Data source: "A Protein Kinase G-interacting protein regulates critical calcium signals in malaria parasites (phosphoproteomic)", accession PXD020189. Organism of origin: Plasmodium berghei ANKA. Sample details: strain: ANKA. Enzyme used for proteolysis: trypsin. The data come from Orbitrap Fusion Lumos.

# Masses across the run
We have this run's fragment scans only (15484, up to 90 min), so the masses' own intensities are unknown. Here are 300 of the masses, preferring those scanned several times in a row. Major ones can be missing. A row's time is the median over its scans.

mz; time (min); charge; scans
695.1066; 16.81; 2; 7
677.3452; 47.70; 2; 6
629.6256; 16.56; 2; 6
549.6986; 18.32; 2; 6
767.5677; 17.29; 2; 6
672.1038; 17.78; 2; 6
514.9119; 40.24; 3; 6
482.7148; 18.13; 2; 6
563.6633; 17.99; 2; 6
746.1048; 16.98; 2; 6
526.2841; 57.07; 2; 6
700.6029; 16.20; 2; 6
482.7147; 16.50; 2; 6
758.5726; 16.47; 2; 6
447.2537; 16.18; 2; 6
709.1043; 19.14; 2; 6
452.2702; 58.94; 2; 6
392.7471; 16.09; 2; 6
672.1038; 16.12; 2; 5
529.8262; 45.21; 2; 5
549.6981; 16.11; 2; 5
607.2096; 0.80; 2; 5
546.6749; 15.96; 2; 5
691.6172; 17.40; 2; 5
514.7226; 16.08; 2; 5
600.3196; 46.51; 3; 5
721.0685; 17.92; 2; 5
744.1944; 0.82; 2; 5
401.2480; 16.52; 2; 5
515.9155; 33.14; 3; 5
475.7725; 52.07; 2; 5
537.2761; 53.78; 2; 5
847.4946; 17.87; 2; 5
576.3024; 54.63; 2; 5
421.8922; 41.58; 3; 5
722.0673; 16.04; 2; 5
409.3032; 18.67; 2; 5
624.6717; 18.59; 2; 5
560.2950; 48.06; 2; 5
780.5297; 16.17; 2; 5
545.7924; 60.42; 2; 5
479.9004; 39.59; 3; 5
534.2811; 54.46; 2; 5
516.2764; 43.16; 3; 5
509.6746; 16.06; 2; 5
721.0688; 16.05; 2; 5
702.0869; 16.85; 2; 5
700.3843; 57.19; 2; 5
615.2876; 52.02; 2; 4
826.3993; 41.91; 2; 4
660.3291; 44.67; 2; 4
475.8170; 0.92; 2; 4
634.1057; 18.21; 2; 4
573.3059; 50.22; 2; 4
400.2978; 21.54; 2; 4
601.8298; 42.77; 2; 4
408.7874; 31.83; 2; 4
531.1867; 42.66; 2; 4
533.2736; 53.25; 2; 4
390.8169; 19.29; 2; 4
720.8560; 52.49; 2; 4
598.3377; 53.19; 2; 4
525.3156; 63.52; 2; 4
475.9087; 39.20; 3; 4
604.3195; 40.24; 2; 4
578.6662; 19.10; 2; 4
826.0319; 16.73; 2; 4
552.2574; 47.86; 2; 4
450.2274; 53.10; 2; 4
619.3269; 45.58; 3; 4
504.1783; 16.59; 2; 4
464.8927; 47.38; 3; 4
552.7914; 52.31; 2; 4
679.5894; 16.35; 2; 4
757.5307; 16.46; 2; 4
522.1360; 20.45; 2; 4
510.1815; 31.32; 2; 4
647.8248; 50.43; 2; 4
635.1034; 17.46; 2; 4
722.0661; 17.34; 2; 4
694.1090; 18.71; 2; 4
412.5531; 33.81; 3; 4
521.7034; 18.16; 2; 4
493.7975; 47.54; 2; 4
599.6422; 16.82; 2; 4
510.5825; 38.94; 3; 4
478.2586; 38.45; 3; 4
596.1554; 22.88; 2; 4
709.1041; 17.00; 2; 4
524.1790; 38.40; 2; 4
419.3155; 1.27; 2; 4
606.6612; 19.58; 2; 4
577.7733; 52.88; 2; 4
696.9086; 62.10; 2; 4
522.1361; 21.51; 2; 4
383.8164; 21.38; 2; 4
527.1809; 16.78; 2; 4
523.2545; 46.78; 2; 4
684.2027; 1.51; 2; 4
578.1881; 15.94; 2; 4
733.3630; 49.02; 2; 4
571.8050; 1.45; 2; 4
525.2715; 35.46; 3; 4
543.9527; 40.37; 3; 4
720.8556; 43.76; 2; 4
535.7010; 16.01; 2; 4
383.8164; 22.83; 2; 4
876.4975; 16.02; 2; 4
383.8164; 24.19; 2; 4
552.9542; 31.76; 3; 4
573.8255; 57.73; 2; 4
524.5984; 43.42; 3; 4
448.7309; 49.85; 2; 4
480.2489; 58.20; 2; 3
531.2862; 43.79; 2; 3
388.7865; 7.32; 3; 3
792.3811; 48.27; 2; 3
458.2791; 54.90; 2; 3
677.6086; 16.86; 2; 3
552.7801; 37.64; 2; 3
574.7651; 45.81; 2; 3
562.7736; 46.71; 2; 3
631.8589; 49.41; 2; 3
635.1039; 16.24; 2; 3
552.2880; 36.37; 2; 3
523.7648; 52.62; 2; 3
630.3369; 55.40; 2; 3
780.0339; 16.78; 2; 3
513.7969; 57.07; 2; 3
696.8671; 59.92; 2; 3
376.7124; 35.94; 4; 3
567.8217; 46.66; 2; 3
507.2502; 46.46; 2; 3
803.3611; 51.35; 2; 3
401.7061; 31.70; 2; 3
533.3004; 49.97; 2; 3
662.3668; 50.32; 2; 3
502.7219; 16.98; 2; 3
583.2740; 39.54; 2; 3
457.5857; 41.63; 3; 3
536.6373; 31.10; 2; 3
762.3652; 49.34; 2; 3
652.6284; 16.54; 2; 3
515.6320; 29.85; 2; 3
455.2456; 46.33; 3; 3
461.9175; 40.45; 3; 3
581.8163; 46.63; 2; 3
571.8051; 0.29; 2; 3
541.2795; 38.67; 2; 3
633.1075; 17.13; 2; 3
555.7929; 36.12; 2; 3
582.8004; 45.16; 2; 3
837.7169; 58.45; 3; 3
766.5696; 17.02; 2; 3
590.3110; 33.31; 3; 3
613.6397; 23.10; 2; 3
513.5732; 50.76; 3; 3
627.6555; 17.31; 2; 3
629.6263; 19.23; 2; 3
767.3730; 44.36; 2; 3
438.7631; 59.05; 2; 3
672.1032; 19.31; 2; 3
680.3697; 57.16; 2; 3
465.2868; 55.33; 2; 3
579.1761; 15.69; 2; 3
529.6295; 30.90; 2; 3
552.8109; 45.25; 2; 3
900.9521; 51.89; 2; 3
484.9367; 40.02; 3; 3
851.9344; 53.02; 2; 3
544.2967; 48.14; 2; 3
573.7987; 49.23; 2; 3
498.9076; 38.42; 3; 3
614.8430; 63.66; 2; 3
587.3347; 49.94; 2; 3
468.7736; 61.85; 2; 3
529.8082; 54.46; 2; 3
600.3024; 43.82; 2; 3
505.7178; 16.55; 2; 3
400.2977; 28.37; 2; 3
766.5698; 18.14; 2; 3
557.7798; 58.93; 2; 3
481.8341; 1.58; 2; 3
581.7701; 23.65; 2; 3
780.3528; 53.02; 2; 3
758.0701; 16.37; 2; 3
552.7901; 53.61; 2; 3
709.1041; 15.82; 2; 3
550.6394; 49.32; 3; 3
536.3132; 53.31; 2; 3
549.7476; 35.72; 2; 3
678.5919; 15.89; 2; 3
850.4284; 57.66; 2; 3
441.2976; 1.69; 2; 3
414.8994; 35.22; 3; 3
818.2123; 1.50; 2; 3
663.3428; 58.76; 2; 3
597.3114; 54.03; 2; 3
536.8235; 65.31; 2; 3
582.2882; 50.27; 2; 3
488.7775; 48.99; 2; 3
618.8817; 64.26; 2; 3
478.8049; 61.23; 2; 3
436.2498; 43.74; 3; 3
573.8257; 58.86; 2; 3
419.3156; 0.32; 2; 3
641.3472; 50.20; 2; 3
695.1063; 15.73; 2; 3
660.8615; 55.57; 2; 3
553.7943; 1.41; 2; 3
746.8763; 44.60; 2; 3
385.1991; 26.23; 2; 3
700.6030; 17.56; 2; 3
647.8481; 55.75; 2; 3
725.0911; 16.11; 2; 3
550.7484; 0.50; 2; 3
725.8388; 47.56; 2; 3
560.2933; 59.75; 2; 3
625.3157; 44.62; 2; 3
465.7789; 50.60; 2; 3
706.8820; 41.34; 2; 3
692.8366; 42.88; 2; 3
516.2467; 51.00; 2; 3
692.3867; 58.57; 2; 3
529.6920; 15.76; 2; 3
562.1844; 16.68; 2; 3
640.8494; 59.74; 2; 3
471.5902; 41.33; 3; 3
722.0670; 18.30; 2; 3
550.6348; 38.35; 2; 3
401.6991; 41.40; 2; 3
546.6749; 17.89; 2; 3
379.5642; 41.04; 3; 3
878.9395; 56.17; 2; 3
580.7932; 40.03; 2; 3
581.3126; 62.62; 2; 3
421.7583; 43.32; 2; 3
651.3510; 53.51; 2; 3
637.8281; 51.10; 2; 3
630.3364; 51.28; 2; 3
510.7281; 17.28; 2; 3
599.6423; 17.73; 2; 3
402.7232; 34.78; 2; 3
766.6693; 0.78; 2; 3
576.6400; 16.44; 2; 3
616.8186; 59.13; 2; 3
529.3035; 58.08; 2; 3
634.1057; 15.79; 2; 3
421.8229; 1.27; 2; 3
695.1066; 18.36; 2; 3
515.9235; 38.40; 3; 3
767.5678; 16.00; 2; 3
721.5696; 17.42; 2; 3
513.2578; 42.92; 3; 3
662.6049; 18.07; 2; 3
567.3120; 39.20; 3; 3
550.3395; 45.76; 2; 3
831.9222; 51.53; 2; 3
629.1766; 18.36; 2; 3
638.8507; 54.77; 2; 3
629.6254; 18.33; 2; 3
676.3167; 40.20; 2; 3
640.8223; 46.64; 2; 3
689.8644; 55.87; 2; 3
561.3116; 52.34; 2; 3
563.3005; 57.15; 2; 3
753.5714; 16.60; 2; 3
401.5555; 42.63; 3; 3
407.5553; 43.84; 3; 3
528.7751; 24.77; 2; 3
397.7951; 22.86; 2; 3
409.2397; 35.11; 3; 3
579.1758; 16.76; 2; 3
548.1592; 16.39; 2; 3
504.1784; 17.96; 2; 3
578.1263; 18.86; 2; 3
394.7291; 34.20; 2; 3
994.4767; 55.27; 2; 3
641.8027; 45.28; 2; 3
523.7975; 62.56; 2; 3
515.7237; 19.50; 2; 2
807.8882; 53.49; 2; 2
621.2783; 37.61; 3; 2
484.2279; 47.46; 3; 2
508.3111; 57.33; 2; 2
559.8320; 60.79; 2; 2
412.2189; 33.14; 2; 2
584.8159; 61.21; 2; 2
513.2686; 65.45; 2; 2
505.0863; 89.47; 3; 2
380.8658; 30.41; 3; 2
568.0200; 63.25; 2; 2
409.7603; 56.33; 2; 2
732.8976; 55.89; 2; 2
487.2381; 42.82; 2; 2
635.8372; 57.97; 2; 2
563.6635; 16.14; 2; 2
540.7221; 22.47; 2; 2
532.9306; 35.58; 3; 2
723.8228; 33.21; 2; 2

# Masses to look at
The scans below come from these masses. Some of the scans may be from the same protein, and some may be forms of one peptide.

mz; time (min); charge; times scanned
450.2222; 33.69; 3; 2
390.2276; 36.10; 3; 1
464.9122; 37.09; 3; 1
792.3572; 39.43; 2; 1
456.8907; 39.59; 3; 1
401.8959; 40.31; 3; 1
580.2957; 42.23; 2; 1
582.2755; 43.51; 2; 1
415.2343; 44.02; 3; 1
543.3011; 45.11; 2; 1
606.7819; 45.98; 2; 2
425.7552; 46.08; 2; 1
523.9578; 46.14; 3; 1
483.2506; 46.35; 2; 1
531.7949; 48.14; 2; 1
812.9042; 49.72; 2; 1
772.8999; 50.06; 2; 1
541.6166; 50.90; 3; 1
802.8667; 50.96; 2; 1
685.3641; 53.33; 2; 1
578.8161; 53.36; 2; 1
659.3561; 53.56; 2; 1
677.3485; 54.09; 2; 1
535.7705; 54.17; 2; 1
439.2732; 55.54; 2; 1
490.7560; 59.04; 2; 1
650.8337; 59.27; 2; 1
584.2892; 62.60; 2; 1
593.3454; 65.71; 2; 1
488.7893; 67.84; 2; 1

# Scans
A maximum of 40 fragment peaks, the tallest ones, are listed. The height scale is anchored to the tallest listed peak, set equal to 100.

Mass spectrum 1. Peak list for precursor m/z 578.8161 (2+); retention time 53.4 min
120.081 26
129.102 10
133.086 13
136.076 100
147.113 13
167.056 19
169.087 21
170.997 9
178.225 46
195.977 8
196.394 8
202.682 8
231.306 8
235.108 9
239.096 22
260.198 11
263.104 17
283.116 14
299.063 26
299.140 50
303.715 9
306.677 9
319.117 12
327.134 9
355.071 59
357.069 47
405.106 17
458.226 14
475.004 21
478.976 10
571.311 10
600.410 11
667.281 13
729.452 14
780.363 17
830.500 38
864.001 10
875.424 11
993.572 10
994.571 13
Ion assignments: 147.113: y1, 260.198: y2, 600.410: y5, 729.452: y6, 830.500: y7, 993.572: y8, 327.134: b2, 129.102: y1-H2O, 299.140: a2, 458.226: int TENI, 136.076: immonium Y, 994.571: y8 isotope
Best candidate: YYTENIILK
Match confidence: confident, 99%
Close rivals: -

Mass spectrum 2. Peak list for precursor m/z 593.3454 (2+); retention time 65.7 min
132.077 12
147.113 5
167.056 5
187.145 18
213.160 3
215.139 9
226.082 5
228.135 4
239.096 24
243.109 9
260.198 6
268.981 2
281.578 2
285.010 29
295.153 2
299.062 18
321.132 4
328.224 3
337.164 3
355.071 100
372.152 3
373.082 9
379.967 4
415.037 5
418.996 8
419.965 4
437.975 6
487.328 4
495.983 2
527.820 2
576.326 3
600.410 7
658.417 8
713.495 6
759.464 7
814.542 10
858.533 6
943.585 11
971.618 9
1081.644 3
Ion assignments: 147.113: y1, 260.198: y2, 487.328: y4, 600.410: y5, 713.495: y6, 814.542: y7, 943.585: y8, 243.109: b2, 372.152: b3, 226.082: b2-NH3
Best candidate: NQETLLNILK
Match confidence: confident, 99%
Close rivals: -

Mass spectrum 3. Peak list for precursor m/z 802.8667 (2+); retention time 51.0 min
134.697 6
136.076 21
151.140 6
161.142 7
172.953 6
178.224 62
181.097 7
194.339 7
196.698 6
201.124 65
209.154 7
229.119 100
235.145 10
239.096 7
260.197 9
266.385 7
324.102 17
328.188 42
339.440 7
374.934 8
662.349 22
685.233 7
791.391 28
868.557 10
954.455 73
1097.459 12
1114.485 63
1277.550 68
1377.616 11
Ion assignments: 260.197: y2, 662.349: y6, 791.391: y7, 954.455: y8, 1114.485: y9, 1277.550: y10, 229.119: b2, 328.188: b3, 1097.459: y9-NH3, 201.124: a2, 324.102: int YC(+57.02), 136.076: immonium Y
Best candidate: DLVYC(+57.02)YENSNSIK
Match confidence: confident, 99%
Close rivals: -

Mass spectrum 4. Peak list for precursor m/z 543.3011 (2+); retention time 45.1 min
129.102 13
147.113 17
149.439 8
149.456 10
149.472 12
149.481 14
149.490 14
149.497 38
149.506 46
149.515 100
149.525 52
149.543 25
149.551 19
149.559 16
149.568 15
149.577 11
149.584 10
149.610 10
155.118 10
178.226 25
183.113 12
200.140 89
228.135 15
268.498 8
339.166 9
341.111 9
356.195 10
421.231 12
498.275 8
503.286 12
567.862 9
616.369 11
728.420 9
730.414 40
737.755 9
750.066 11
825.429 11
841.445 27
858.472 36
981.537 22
Ion assignments: 147.113: y1, 503.286: y4, 616.369: y5, 730.414: y6, 858.472: y7, 228.135: b2, 356.195: b3, 129.102: y1-H2O, 841.445: y7-NH3, 421.231: y7-NH3^2+, 339.166: b3-NH3, 200.140: a2
Best candidate: NLQNLENIK
Match confidence: confident, 99%
Close rivals: -

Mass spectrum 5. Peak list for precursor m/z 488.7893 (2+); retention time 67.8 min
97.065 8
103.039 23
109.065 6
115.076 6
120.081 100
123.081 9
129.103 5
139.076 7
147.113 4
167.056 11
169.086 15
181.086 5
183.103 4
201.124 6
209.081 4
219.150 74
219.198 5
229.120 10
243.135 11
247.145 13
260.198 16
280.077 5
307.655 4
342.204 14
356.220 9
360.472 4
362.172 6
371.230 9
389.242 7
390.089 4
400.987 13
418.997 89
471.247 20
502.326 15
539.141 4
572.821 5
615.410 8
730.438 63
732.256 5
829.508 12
Ion assignments: 147.113: y1, 260.198: y2, 389.242: y3, 502.326: y4, 615.410: y5, 730.438: y6, 829.508: y7, 247.145: b2, 362.172: b3, 129.103: y1-H2O, 371.230: y3-H2O, 219.150: a2, 201.124: int DI-CO, 229.120: int DI, 243.135: int LE, 342.204: int DIL, 356.220: int ILE, 471.247: int DILE, 120.081: immonium F
Best candidate: FVDILELK
Match confidence: confident, 99%
Close rivals: -

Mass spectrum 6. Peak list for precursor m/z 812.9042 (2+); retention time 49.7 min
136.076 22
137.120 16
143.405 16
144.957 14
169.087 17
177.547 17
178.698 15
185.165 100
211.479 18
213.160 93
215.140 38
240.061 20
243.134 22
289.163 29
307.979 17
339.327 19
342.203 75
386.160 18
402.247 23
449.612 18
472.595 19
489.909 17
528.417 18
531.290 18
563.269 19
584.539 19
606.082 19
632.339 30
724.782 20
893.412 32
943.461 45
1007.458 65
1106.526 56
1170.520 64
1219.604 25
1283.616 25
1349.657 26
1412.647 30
Ion assignments: 289.163: y2, 402.247: y3, 531.290: y4, 632.339: y5, 893.412: y7, 1007.458: y8, 1170.520: y9, 1283.616: y10, 1412.647: y11, 213.160: b2, 342.203: b3, 943.461: y8-CH4SO, 1106.526: y9-CH4SO, 1219.604: y10-CH4SO, 185.165: a2, 215.140: int EL-CO, 243.134: int EL, 136.076: immonium Y
Best candidate: LVELYNNM(+15.99)TEINR
Match confidence: confident, 99%
Close rivals: -

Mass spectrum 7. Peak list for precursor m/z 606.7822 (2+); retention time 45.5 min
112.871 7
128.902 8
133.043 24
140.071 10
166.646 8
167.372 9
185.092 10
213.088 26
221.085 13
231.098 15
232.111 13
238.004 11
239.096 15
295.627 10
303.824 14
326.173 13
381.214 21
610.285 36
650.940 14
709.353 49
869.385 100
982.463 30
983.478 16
Ion assignments: 381.214: y3, 610.285: y5, 709.353: y6, 869.385: y7, 982.463: y8, 231.098: b2, 213.088: b2-H2O, 326.173: b3-H2O, 133.043: immonium C(cam)
Best candidate: ETIC(+57.02)VNDSFK
Match confidence: confident, 99%
Close rivals: -

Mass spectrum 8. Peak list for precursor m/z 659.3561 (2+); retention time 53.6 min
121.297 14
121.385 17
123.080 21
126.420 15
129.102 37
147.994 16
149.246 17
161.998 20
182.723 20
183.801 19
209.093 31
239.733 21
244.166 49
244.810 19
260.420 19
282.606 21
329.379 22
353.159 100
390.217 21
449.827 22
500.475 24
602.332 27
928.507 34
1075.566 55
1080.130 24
Ion assignments: 244.166: y2, 928.507: y8, 1075.566: y9, 602.332: y10^2+, 390.217: b3, 129.102: y1-H2O
Best candidate: NKFDLIDVEPK
Match confidence: fairly confident, 85%
Close rivals: anything else, doubtful, 15%

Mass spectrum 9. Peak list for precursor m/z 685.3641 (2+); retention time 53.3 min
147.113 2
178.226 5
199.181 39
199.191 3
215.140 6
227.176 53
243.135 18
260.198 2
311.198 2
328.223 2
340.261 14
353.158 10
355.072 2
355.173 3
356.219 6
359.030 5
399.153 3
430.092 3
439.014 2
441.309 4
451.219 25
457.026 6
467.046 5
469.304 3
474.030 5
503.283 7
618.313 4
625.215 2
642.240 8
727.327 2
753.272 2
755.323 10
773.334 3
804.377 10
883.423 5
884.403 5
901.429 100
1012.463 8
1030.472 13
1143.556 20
Ion assignments: 147.113: y1, 260.198: y2, 503.283: y4, 618.313: y5, 804.377: y7, 901.429: y8, 451.219: y8^2+, 1030.472: y9, 1143.556: y10, 227.176: b2, 340.261: b3, 469.304: b4, 883.423: y8-H2O, 884.403: y8-NH3, 1012.463: y9-H2O, 199.181: a2, 441.309: a4, 215.140: int LE-CO, 243.135: int LE, 356.219: int LLE, 399.153: int PGED, 642.240: int PGEDNE
Best candidate: LLLEPGEDNEIK
Match confidence: confident, 99%
Close rivals: -

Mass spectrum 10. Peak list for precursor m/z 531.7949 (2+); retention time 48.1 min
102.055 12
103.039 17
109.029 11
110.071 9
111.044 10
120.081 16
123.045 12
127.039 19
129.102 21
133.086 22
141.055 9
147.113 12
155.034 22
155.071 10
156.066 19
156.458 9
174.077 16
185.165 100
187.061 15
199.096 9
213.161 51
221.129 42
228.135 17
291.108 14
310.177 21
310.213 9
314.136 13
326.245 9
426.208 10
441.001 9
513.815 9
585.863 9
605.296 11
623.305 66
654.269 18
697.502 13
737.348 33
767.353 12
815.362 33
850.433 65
Ion assignments: 147.113: y1, 310.177: y2, 623.305: y5, 737.348: y6, 850.433: y7, 213.161: b2, 326.245: b3, 129.102: y1-H2O, 605.296: y5-H2O, 185.165: a2, 228.135: int IN, 314.136: int PSE, 102.055: immonium E
Best candidate: LVINPSEYK
Match confidence: confident, 99%
Close rivals: -

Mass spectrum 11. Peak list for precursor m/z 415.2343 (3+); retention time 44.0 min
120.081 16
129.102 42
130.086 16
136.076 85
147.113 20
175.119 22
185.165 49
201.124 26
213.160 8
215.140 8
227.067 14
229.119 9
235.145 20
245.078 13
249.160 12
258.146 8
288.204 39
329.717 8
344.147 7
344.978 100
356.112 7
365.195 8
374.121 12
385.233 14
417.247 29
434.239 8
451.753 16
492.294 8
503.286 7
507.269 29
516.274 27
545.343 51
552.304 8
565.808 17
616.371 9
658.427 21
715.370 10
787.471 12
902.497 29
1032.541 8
Ion assignments: 175.119: y1, 288.204: y2, 417.247: y3, 545.343: y4, 658.427: y5, 329.717: y5^2+, 787.471: y6, 902.497: y7, 451.753: y7^2+, 516.274: y8^2+, 565.808: y9^2+, 213.160: b2, 385.233: y6-H2O^2+, 507.269: y8-H2O^2+, 185.165: a2, 201.124: int VE-CO, 227.067: int ED-H2O, 229.119: int VE, 245.078: int ED, 258.146: int KE, 344.147: int VED, 356.112: int EDE-H2O, 374.121: int EDE
Best candidate: LVEDEIKEIR
Match confidence: confident, 99%
Close rivals: -

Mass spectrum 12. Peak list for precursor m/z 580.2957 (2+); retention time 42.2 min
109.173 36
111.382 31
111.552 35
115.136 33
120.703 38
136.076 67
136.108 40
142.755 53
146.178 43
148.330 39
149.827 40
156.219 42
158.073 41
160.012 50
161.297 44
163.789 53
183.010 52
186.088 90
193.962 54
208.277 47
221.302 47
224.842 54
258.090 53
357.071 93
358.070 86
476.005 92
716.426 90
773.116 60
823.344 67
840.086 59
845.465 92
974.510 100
Ion assignments: 716.426: y6, 845.465: y7, 974.510: y8, 186.088: b2
Best candidate: ANEEIEVEVK
Match confidence: fairly confident, 90%
Close rivals: -

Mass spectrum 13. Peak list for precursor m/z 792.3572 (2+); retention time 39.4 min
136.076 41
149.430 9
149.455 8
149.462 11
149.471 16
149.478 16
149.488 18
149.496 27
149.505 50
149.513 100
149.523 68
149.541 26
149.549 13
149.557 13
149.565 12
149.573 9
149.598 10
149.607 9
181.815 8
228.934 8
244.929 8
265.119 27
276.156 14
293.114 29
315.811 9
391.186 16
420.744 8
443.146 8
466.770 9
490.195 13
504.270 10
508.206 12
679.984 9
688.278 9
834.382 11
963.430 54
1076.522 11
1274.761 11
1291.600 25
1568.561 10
Ion assignments: 276.156: y2, 391.186: y3, 504.270: y4, 834.382: y7, 963.430: y8, 1076.522: y9, 1291.600: y11, 293.114: b2, 508.206: b4, 490.195: b4-H2O, 265.119: a2, 136.076: immonium Y
Best candidate: YENTIEENSIDEK
Match confidence: confident, 99%
Close rivals: -

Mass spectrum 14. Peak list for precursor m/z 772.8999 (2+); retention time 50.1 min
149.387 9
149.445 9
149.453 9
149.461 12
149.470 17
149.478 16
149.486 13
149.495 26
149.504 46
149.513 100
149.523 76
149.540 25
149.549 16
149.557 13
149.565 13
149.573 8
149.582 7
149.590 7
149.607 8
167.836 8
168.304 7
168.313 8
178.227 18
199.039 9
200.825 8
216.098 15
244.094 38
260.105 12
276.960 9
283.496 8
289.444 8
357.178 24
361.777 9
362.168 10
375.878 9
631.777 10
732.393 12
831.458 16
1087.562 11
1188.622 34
Ion assignments: 732.393: y6, 831.458: y7, 1188.622: y10, 244.094: b2, 357.178: b3, 216.098: a2
Best candidate: NEITQQVTNQLEK
Match confidence: fairly confident, 90%
Close rivals: -

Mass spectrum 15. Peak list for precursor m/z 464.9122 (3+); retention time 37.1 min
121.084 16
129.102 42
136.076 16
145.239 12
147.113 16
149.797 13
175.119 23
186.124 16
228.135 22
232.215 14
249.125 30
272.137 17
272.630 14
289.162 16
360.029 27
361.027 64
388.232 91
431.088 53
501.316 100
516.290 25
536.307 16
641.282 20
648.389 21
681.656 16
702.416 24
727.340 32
Ion assignments: 175.119: y1, 289.162: y2, 388.232: y3, 501.316: y4, 648.389: y5, 272.137: y2-NH3, 727.340: b7-H2O
Best candidate: KVNDSNSFIVNR
Match confidence: fairly confident, 90%
Close rivals: -

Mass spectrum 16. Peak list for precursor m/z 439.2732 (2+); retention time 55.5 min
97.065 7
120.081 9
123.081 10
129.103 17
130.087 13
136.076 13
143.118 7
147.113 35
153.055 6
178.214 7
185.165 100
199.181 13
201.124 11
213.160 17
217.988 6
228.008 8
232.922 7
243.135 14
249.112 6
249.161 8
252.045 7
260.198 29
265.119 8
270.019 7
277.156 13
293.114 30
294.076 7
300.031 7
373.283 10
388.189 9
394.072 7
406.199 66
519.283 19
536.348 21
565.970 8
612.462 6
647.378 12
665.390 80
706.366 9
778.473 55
Ion assignments: 147.113: y1, 260.198: y2, 373.283: y3, 536.348: y4, 665.390: y5, 778.473: y6, 213.160: b2, 129.103: y1-H2O, 130.087: y1-NH3, 647.378: y5-H2O, 185.165: a2, 243.135: int LE, 249.161: int YL-CO, 265.119: int EY-CO, 277.156: int YL, 293.114: int EY, 388.189: int LEY-H2O, 406.199: int LEY, 519.283: int LEYL, 136.076: immonium Y
Best candidate: VLEYLIK
Match confidence: confident, 99%
Close rivals: -

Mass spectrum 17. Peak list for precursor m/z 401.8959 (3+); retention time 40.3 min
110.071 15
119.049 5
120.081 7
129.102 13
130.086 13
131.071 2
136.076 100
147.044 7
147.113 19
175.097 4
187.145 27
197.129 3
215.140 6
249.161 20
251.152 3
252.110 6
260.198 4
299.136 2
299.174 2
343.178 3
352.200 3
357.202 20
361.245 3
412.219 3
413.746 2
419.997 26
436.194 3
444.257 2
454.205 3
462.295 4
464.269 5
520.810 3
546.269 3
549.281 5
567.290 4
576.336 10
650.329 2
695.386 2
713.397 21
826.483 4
Ion assignments: 147.113: y1, 260.198: y2, 361.245: y3, 462.295: y4, 576.336: y5, 713.397: y6, 357.202: y6^2+, 826.483: y7, 413.746: y7^2+, 464.269: y8^2+, 520.810: y9^2+, 129.102: y1-H2O, 130.086: y1-NH3, 695.386: y6-H2O, 249.161: a2, 187.145: int LT-CO, 197.129: int LT-H2O, 215.140: int LT, 251.152: int IH, 252.110: int HN, 352.200: int TIH, 454.205: int HNTT, 110.071: immonium H, 136.076: immonium Y
Best candidate: YLTIHNTTLK
Match confidence: confident, 99%
Close rivals: -

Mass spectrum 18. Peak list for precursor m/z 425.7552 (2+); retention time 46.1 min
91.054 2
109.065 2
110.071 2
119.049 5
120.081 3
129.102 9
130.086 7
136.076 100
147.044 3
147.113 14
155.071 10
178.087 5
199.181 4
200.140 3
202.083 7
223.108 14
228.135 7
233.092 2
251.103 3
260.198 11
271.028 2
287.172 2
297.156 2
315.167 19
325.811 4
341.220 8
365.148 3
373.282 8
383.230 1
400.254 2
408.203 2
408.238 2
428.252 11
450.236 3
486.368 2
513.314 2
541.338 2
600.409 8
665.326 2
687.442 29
Ion assignments: 147.113: y1, 260.198: y2, 373.282: y3, 486.368: y4, 600.409: y5, 687.442: y6, 251.103: b2, 365.148: b3, 129.102: y1-H2O, 130.086: y1-NH3, 233.092: b2-H2O, 223.108: a2, 200.140: int NI-CO, 202.083: int SN, 228.135: int NI, 297.156: int SNI-H2O, 315.167: int SNI, 341.220: int NIL, 428.252: int SNIL, 136.076: immonium Y
Best candidate: YSNILIK
Match confidence: confident, 99%
Close rivals: -

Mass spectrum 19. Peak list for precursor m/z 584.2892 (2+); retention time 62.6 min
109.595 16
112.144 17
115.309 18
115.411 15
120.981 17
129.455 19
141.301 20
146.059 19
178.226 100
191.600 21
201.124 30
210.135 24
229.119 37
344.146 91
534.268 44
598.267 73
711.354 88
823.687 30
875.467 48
Ion assignments: 598.267: y4, 711.354: y5, 229.119: b2, 344.146: b3, 534.268: y4-CH4SO, 875.467: y7-CH4SO, 201.124: a2
Best candidate: LDDLIEM(+15.99)FR
Match confidence: confident, 99%
Close rivals: -

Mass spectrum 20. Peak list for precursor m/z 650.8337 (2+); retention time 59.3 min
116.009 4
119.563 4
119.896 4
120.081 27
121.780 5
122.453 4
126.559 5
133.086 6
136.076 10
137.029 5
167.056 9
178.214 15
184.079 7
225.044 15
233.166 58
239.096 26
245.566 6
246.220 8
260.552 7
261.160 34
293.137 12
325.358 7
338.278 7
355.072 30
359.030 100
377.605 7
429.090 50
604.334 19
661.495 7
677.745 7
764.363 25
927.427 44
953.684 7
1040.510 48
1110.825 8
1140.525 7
Ion assignments: 604.334: y5, 764.363: y6, 927.427: y7, 1040.510: y8, 261.160: b2, 233.166: a2, 120.081: immonium F, 136.076: immonium Y
Best candidate: LFLYC(+57.02)SLQEK
Match confidence: fairly confident, 90%
Close rivals: -

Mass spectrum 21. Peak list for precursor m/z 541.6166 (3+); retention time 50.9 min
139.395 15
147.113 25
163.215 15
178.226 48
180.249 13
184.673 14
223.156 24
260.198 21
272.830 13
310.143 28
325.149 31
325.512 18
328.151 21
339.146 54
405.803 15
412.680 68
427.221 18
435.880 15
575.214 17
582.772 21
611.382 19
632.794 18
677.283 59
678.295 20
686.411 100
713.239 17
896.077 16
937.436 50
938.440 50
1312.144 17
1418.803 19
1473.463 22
Ion assignments: 147.113: y1, 260.198: y2, 686.411: y6, 677.283: b5, 339.146: b5^2+, 412.680: b6^2+, 937.436: b7, 632.794: b10^2+, 223.156: a2, 310.143: int PET-H2O, 328.151: int PET, 427.221: int PETV, 938.440: b7 isotope
Best candidate: HLC(+57.02)EHFIPETVLK
Match confidence: confident, 99%
Close rivals: -

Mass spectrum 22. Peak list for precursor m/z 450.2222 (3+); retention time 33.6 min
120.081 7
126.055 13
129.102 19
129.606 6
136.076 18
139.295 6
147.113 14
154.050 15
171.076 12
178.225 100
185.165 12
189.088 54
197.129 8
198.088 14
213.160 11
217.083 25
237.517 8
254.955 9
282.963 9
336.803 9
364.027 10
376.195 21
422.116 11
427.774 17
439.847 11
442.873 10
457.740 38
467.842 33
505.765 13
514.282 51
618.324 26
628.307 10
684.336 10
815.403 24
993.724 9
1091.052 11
Ion assignments: none made
Best candidate: no reliable match

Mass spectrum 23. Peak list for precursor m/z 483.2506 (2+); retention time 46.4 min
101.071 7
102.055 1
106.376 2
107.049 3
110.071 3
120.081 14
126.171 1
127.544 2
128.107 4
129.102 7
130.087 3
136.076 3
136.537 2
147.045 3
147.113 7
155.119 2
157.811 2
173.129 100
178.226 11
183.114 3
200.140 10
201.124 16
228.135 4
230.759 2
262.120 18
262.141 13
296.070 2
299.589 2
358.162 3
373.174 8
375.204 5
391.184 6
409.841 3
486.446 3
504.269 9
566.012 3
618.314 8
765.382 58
Ion assignments: 147.113: y1, 262.141: y2, 391.184: y3, 504.269: y4, 618.314: y5, 765.382: y6, 201.124: b2, 129.102: y1-H2O, 130.087: y1-NH3, 373.174: y3-H2O, 183.114: b2-H2O, 173.129: a2, 200.140: int NI-CO, 228.135: int NI, 262.120: int FN, 358.162: int IED, 375.204: int FNI, 102.055: immonium E, 120.081: immonium F
Best candidate: TVFNIEDK
Match confidence: confident, 99%
Close rivals: -

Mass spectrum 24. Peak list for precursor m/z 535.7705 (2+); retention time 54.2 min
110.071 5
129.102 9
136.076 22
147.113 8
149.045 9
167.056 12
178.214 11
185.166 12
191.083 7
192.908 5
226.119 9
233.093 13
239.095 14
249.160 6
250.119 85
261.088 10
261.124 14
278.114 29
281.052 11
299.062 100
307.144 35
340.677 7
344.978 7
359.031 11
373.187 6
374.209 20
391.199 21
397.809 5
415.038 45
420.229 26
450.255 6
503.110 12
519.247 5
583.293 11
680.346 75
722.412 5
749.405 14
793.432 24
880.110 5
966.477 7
Ion assignments: 147.113: y1, 307.144: y2, 420.229: y3, 583.293: y4, 680.346: y5, 340.677: y5^2+, 793.432: y6, 278.114: b2, 391.199: b3, 129.102: y1-H2O, 261.088: b2-NH3, 373.187: b3-H2O, 250.119: a2, 261.124: int PY, 374.209: int YLP, 136.076: immonium Y
Best candidate: NYLPYLC(+57.02)K
Match confidence: confident, 99%
Close rivals: -

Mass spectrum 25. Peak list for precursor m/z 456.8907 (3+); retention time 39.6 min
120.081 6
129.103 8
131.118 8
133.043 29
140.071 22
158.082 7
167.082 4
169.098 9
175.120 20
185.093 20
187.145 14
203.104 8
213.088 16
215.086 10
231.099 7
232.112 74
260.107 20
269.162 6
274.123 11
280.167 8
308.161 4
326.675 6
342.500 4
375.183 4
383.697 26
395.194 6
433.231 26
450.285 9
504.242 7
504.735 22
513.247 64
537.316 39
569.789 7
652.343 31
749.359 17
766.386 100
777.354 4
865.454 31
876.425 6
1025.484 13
Relative to scan 7, this peptide measures about 156.10 Da heavier. The peaks in common include scan 7's b2. Shifted by that mass: scan 7's y3 to 537.316 (y4 here), y5 to 766.386 (y6 here), y6 to 865.454 (y7 here), y7 to 1025.484 (y8 here).
Ion assignments: 175.120: y1, 450.285: y3, 537.316: y4, 269.162: y4^2+, 652.343: y5, 326.675: y5^2+, 766.386: y6, 383.697: y6^2+, 865.454: y7, 433.231: y7^2+, 1025.484: y8, 513.247: y8^2+, 342.500: y8^3+, 569.789: y9^2+, 231.099: b2, 749.359: y6-NH3, 375.183: y6-NH3^2+, 504.242: y8-H2O^2+, 504.735: y8-NH3^2+, 213.088: b2-H2O, 203.104: a2, 232.112: int C(+57.02)V-CO, 260.107: int C(+57.02)V, 274.123: int IC(+57.02), 120.081: immonium F, 133.043: immonium C(cam)
Best candidate: ETIC(+57.02)VNDSFKR
Match confidence: confident, 99%
Close rivals: -

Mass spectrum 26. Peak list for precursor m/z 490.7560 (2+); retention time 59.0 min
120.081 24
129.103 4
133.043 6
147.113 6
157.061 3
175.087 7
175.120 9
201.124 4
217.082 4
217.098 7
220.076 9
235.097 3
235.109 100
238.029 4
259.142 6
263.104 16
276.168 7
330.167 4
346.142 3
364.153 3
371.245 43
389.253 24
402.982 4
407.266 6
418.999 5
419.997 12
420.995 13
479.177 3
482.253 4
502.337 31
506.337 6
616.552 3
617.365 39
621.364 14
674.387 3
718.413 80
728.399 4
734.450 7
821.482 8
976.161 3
Ion assignments: 175.120: y1, 276.168: y2, 389.253: y3, 502.337: y4, 617.365: y5, 718.413: y6, 263.104: b2, 364.153: b3, 479.177: b4, 259.142: y2-NH3, 371.245: y3-H2O, 346.142: b3-H2O, 235.109: a2, 217.082: int TD, 330.167: int TDI, 120.081: immonium F
Best candidate: DFTDIITR
Match confidence: confident, 99%
Close rivals: -
Another precursor seems to contribute: C(+57.02)SIDVFLK, charge 2, m/z 491.26; its peaks: 147.113: y1, 407.266: y3, 506.337: y4, 621.364: y5, 734.450: y6, 821.482: y7

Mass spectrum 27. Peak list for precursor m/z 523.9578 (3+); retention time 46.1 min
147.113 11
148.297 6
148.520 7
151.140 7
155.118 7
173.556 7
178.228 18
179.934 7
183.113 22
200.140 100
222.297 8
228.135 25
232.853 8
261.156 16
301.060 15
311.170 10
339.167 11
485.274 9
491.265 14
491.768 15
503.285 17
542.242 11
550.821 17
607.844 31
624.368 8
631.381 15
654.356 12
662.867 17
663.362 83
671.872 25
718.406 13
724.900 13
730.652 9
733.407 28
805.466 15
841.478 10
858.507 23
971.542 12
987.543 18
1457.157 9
Compared with scan 4, the neutral mass is about 484.26 Da heavier. The peaks in common include scan 4's b2 and y1. Moved by the same mass: that scan's y4 to 987.543 (y8 here).
Ion assignments: 147.113: y1, 261.156: y2, 503.285: y4, 631.381: y5, 858.507: y7, 987.543: y8, 550.821: y9^2+, 607.844: y10^2+, 671.872: y11^2+, 228.135: b2, 485.274: y4-H2O, 841.478: y7-NH3, 662.867: y11-H2O^2+, 663.362: y11-NH3^2+, 339.167: b3-NH3, 200.140: a2
Best candidate: NLQNLENIKEINK
Match confidence: confident, 99%
Close rivals: -

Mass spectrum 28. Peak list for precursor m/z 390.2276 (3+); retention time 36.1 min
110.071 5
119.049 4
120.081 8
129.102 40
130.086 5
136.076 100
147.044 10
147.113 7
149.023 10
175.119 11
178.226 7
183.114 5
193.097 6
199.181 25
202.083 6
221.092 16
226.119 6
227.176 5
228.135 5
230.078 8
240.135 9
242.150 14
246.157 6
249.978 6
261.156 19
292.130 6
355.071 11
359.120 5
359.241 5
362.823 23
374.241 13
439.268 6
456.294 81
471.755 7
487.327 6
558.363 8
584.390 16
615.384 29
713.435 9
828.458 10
Ion assignments: 175.119: y1, 246.157: y2, 359.241: y3, 456.294: y4, 584.390: y5, 713.435: y6, 828.458: y7, 471.755: y8^2+, 227.176: b2, 439.268: y4-NH3, 199.181: a2, 359.120: int NDE
Best candidate: LLNDEKPLAR
Match confidence: confident, 99%
Close rivals: -
Another precursor seems to contribute: YGAILNK, charge 2, m/z 389.73; its peaks: 147.113: y1, 221.092: b2, 261.156: y2, 292.130: b3, 374.241: y3, 487.327: y4, 558.363: y5, 615.384: y6

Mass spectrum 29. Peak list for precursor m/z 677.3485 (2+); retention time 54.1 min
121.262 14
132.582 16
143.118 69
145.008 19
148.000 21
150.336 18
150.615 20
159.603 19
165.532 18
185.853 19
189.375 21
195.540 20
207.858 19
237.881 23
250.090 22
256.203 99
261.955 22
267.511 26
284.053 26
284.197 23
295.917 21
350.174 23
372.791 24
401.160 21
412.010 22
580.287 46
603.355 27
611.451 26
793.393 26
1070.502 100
Ion assignments: none made
Best candidate: none found

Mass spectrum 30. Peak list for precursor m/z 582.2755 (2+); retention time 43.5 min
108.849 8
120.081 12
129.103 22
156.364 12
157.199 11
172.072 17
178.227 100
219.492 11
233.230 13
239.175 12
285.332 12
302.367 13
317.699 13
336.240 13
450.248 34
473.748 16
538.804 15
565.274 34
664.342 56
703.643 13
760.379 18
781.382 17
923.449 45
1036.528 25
Ion assignments: 450.248: y4, 565.274: y5, 664.342: y6, 172.072: b2, 120.081: immonium F
Best candidate: GNNDVVDGAFR
Match confidence: fairly confident, 90%
Close rivals: -

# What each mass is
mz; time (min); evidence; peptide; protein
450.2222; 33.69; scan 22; unassigned; -
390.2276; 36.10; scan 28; LLNDEKPLAR; Transportin, putative (A0A509AP82)
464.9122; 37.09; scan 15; KVNDSNSFIVNR; Transportin, putative (A0A509AP82)
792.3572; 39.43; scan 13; YENTIEENSIDEK; Origin recognition complex subunit 3 N-terminal domain-containing protein (A0A509AGM7)
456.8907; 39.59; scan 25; ETIC(+57.02)VNDSFKR; Origin recognition complex subunit 3 N-terminal domain-containing protein (A0A509AGM7)
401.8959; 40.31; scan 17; YLTIHNTTLK; Origin recognition complex subunit 3 N-terminal domain-containing protein (A0A509AGM7)
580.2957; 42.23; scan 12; ANEEIEVEVK; Uncharacterized protein (A0A509AK06)
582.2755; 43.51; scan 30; GNNDVVDGAFR; Transportin, putative (A0A509AP82)
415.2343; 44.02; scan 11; LVEDEIKEIR; Transportin, putative (A0A509AP82)
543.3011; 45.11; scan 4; NLQNLENIK; Origin recognition complex subunit 3 N-terminal domain-containing protein (A0A509AGM7)
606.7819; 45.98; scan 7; ETIC(+57.02)VNDSFK; Origin recognition complex subunit 3 N-terminal domain-containing protein (A0A509AGM7)
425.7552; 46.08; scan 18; YSNILIK; Origin recognition complex subunit 3 N-terminal domain-containing protein (A0A509AGM7)
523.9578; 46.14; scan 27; NLQNLENIKEINK; Origin recognition complex subunit 3 N-terminal domain-containing protein (A0A509AGM7)
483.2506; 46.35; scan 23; TVFNIEDK; Origin recognition complex subunit 3 N-terminal domain-containing protein (A0A509AGM7)
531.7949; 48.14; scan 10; LVINPSEYK; Uncharacterized protein (A0A509AK06)
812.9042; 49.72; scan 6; LVELYNNM(+15.99)TEINR; Origin recognition complex subunit 3 N-terminal domain-containing protein (A0A509AGM7)
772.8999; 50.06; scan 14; NEITQQVTNQLEK; Uncharacterized protein (A0A509ASK3)
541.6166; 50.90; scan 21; HLC(+57.02)EHFIPETVLK; Origin recognition complex subunit 3 N-terminal domain-containing protein (A0A509AGM7)
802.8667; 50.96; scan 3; DLVYC(+57.02)YENSNSIK; Origin recognition complex subunit 3 N-terminal domain-containing protein (A0A509AGM7)
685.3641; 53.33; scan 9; LLLEPGEDNEIK; Origin recognition complex subunit 3 N-terminal domain-containing protein (A0A509AGM7)
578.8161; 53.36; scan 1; YYTENIILK; Uncharacterized protein (A0A509AK06)
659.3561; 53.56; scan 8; NKFDLIDVEPK; Uncharacterized protein (A0A509AK06)
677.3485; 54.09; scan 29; unassigned; -
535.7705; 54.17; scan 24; NYLPYLC(+57.02)K; Transportin, putative (A0A509AP82)
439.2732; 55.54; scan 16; VLEYLIK; Transportin, putative (A0A509AP82)
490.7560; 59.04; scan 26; DFTDIITR; Origin recognition complex subunit 3 N-terminal domain-containing protein (A0A509AGM7)
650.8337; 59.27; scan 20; LFLYC(+57.02)SLQEK; Transportin, putative (A0A509AP82)
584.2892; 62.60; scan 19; LDDLIEM(+15.99)FR; Origin recognition complex subunit 3 N-terminal domain-containing protein (A0A509AGM7)
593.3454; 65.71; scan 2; NQETLLNILK; Origin recognition complex subunit 3 N-terminal domain-containing protein (A0A509AGM7)
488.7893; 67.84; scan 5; FVDILELK; Uncharacterized protein (A0A509AK06)

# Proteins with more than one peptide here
- Scans 1, 5, 8, 10 and 12: 5 peptides of Uncharacterized protein (PBANKA_0720100, A0A509AK06). These scans cover residues 8-18, 931-939, 1010-1018, 1488-1497 and 1507-1514 of its 4305 residues.
- Scans 2, 3, 4, 6, 7, 9, 13, 17, 18, 19, 21, 23, 25, 26 and 27: 15 peptides of Origin recognition complex subunit 3 N-terminal domain-containing protein (PBANKA_0513900, A0A509AGM7). These scans cover residues 378-390, 660-666, 759-771, 778-823, 908-917, 977-985, 1029-1038, 1092-1099, 1192-1204 and 1333-1343 of its 1346 residues.
- Scans 11, 15, 16, 20, 24, 28 and 30: 7 peptides of Transportin, putative (PBANKA_1126400, A0A509AP82). These scans cover residues 108-117, 151-161, 193-202, 367-374, 568-584 and 764-775 of its 1166 residues.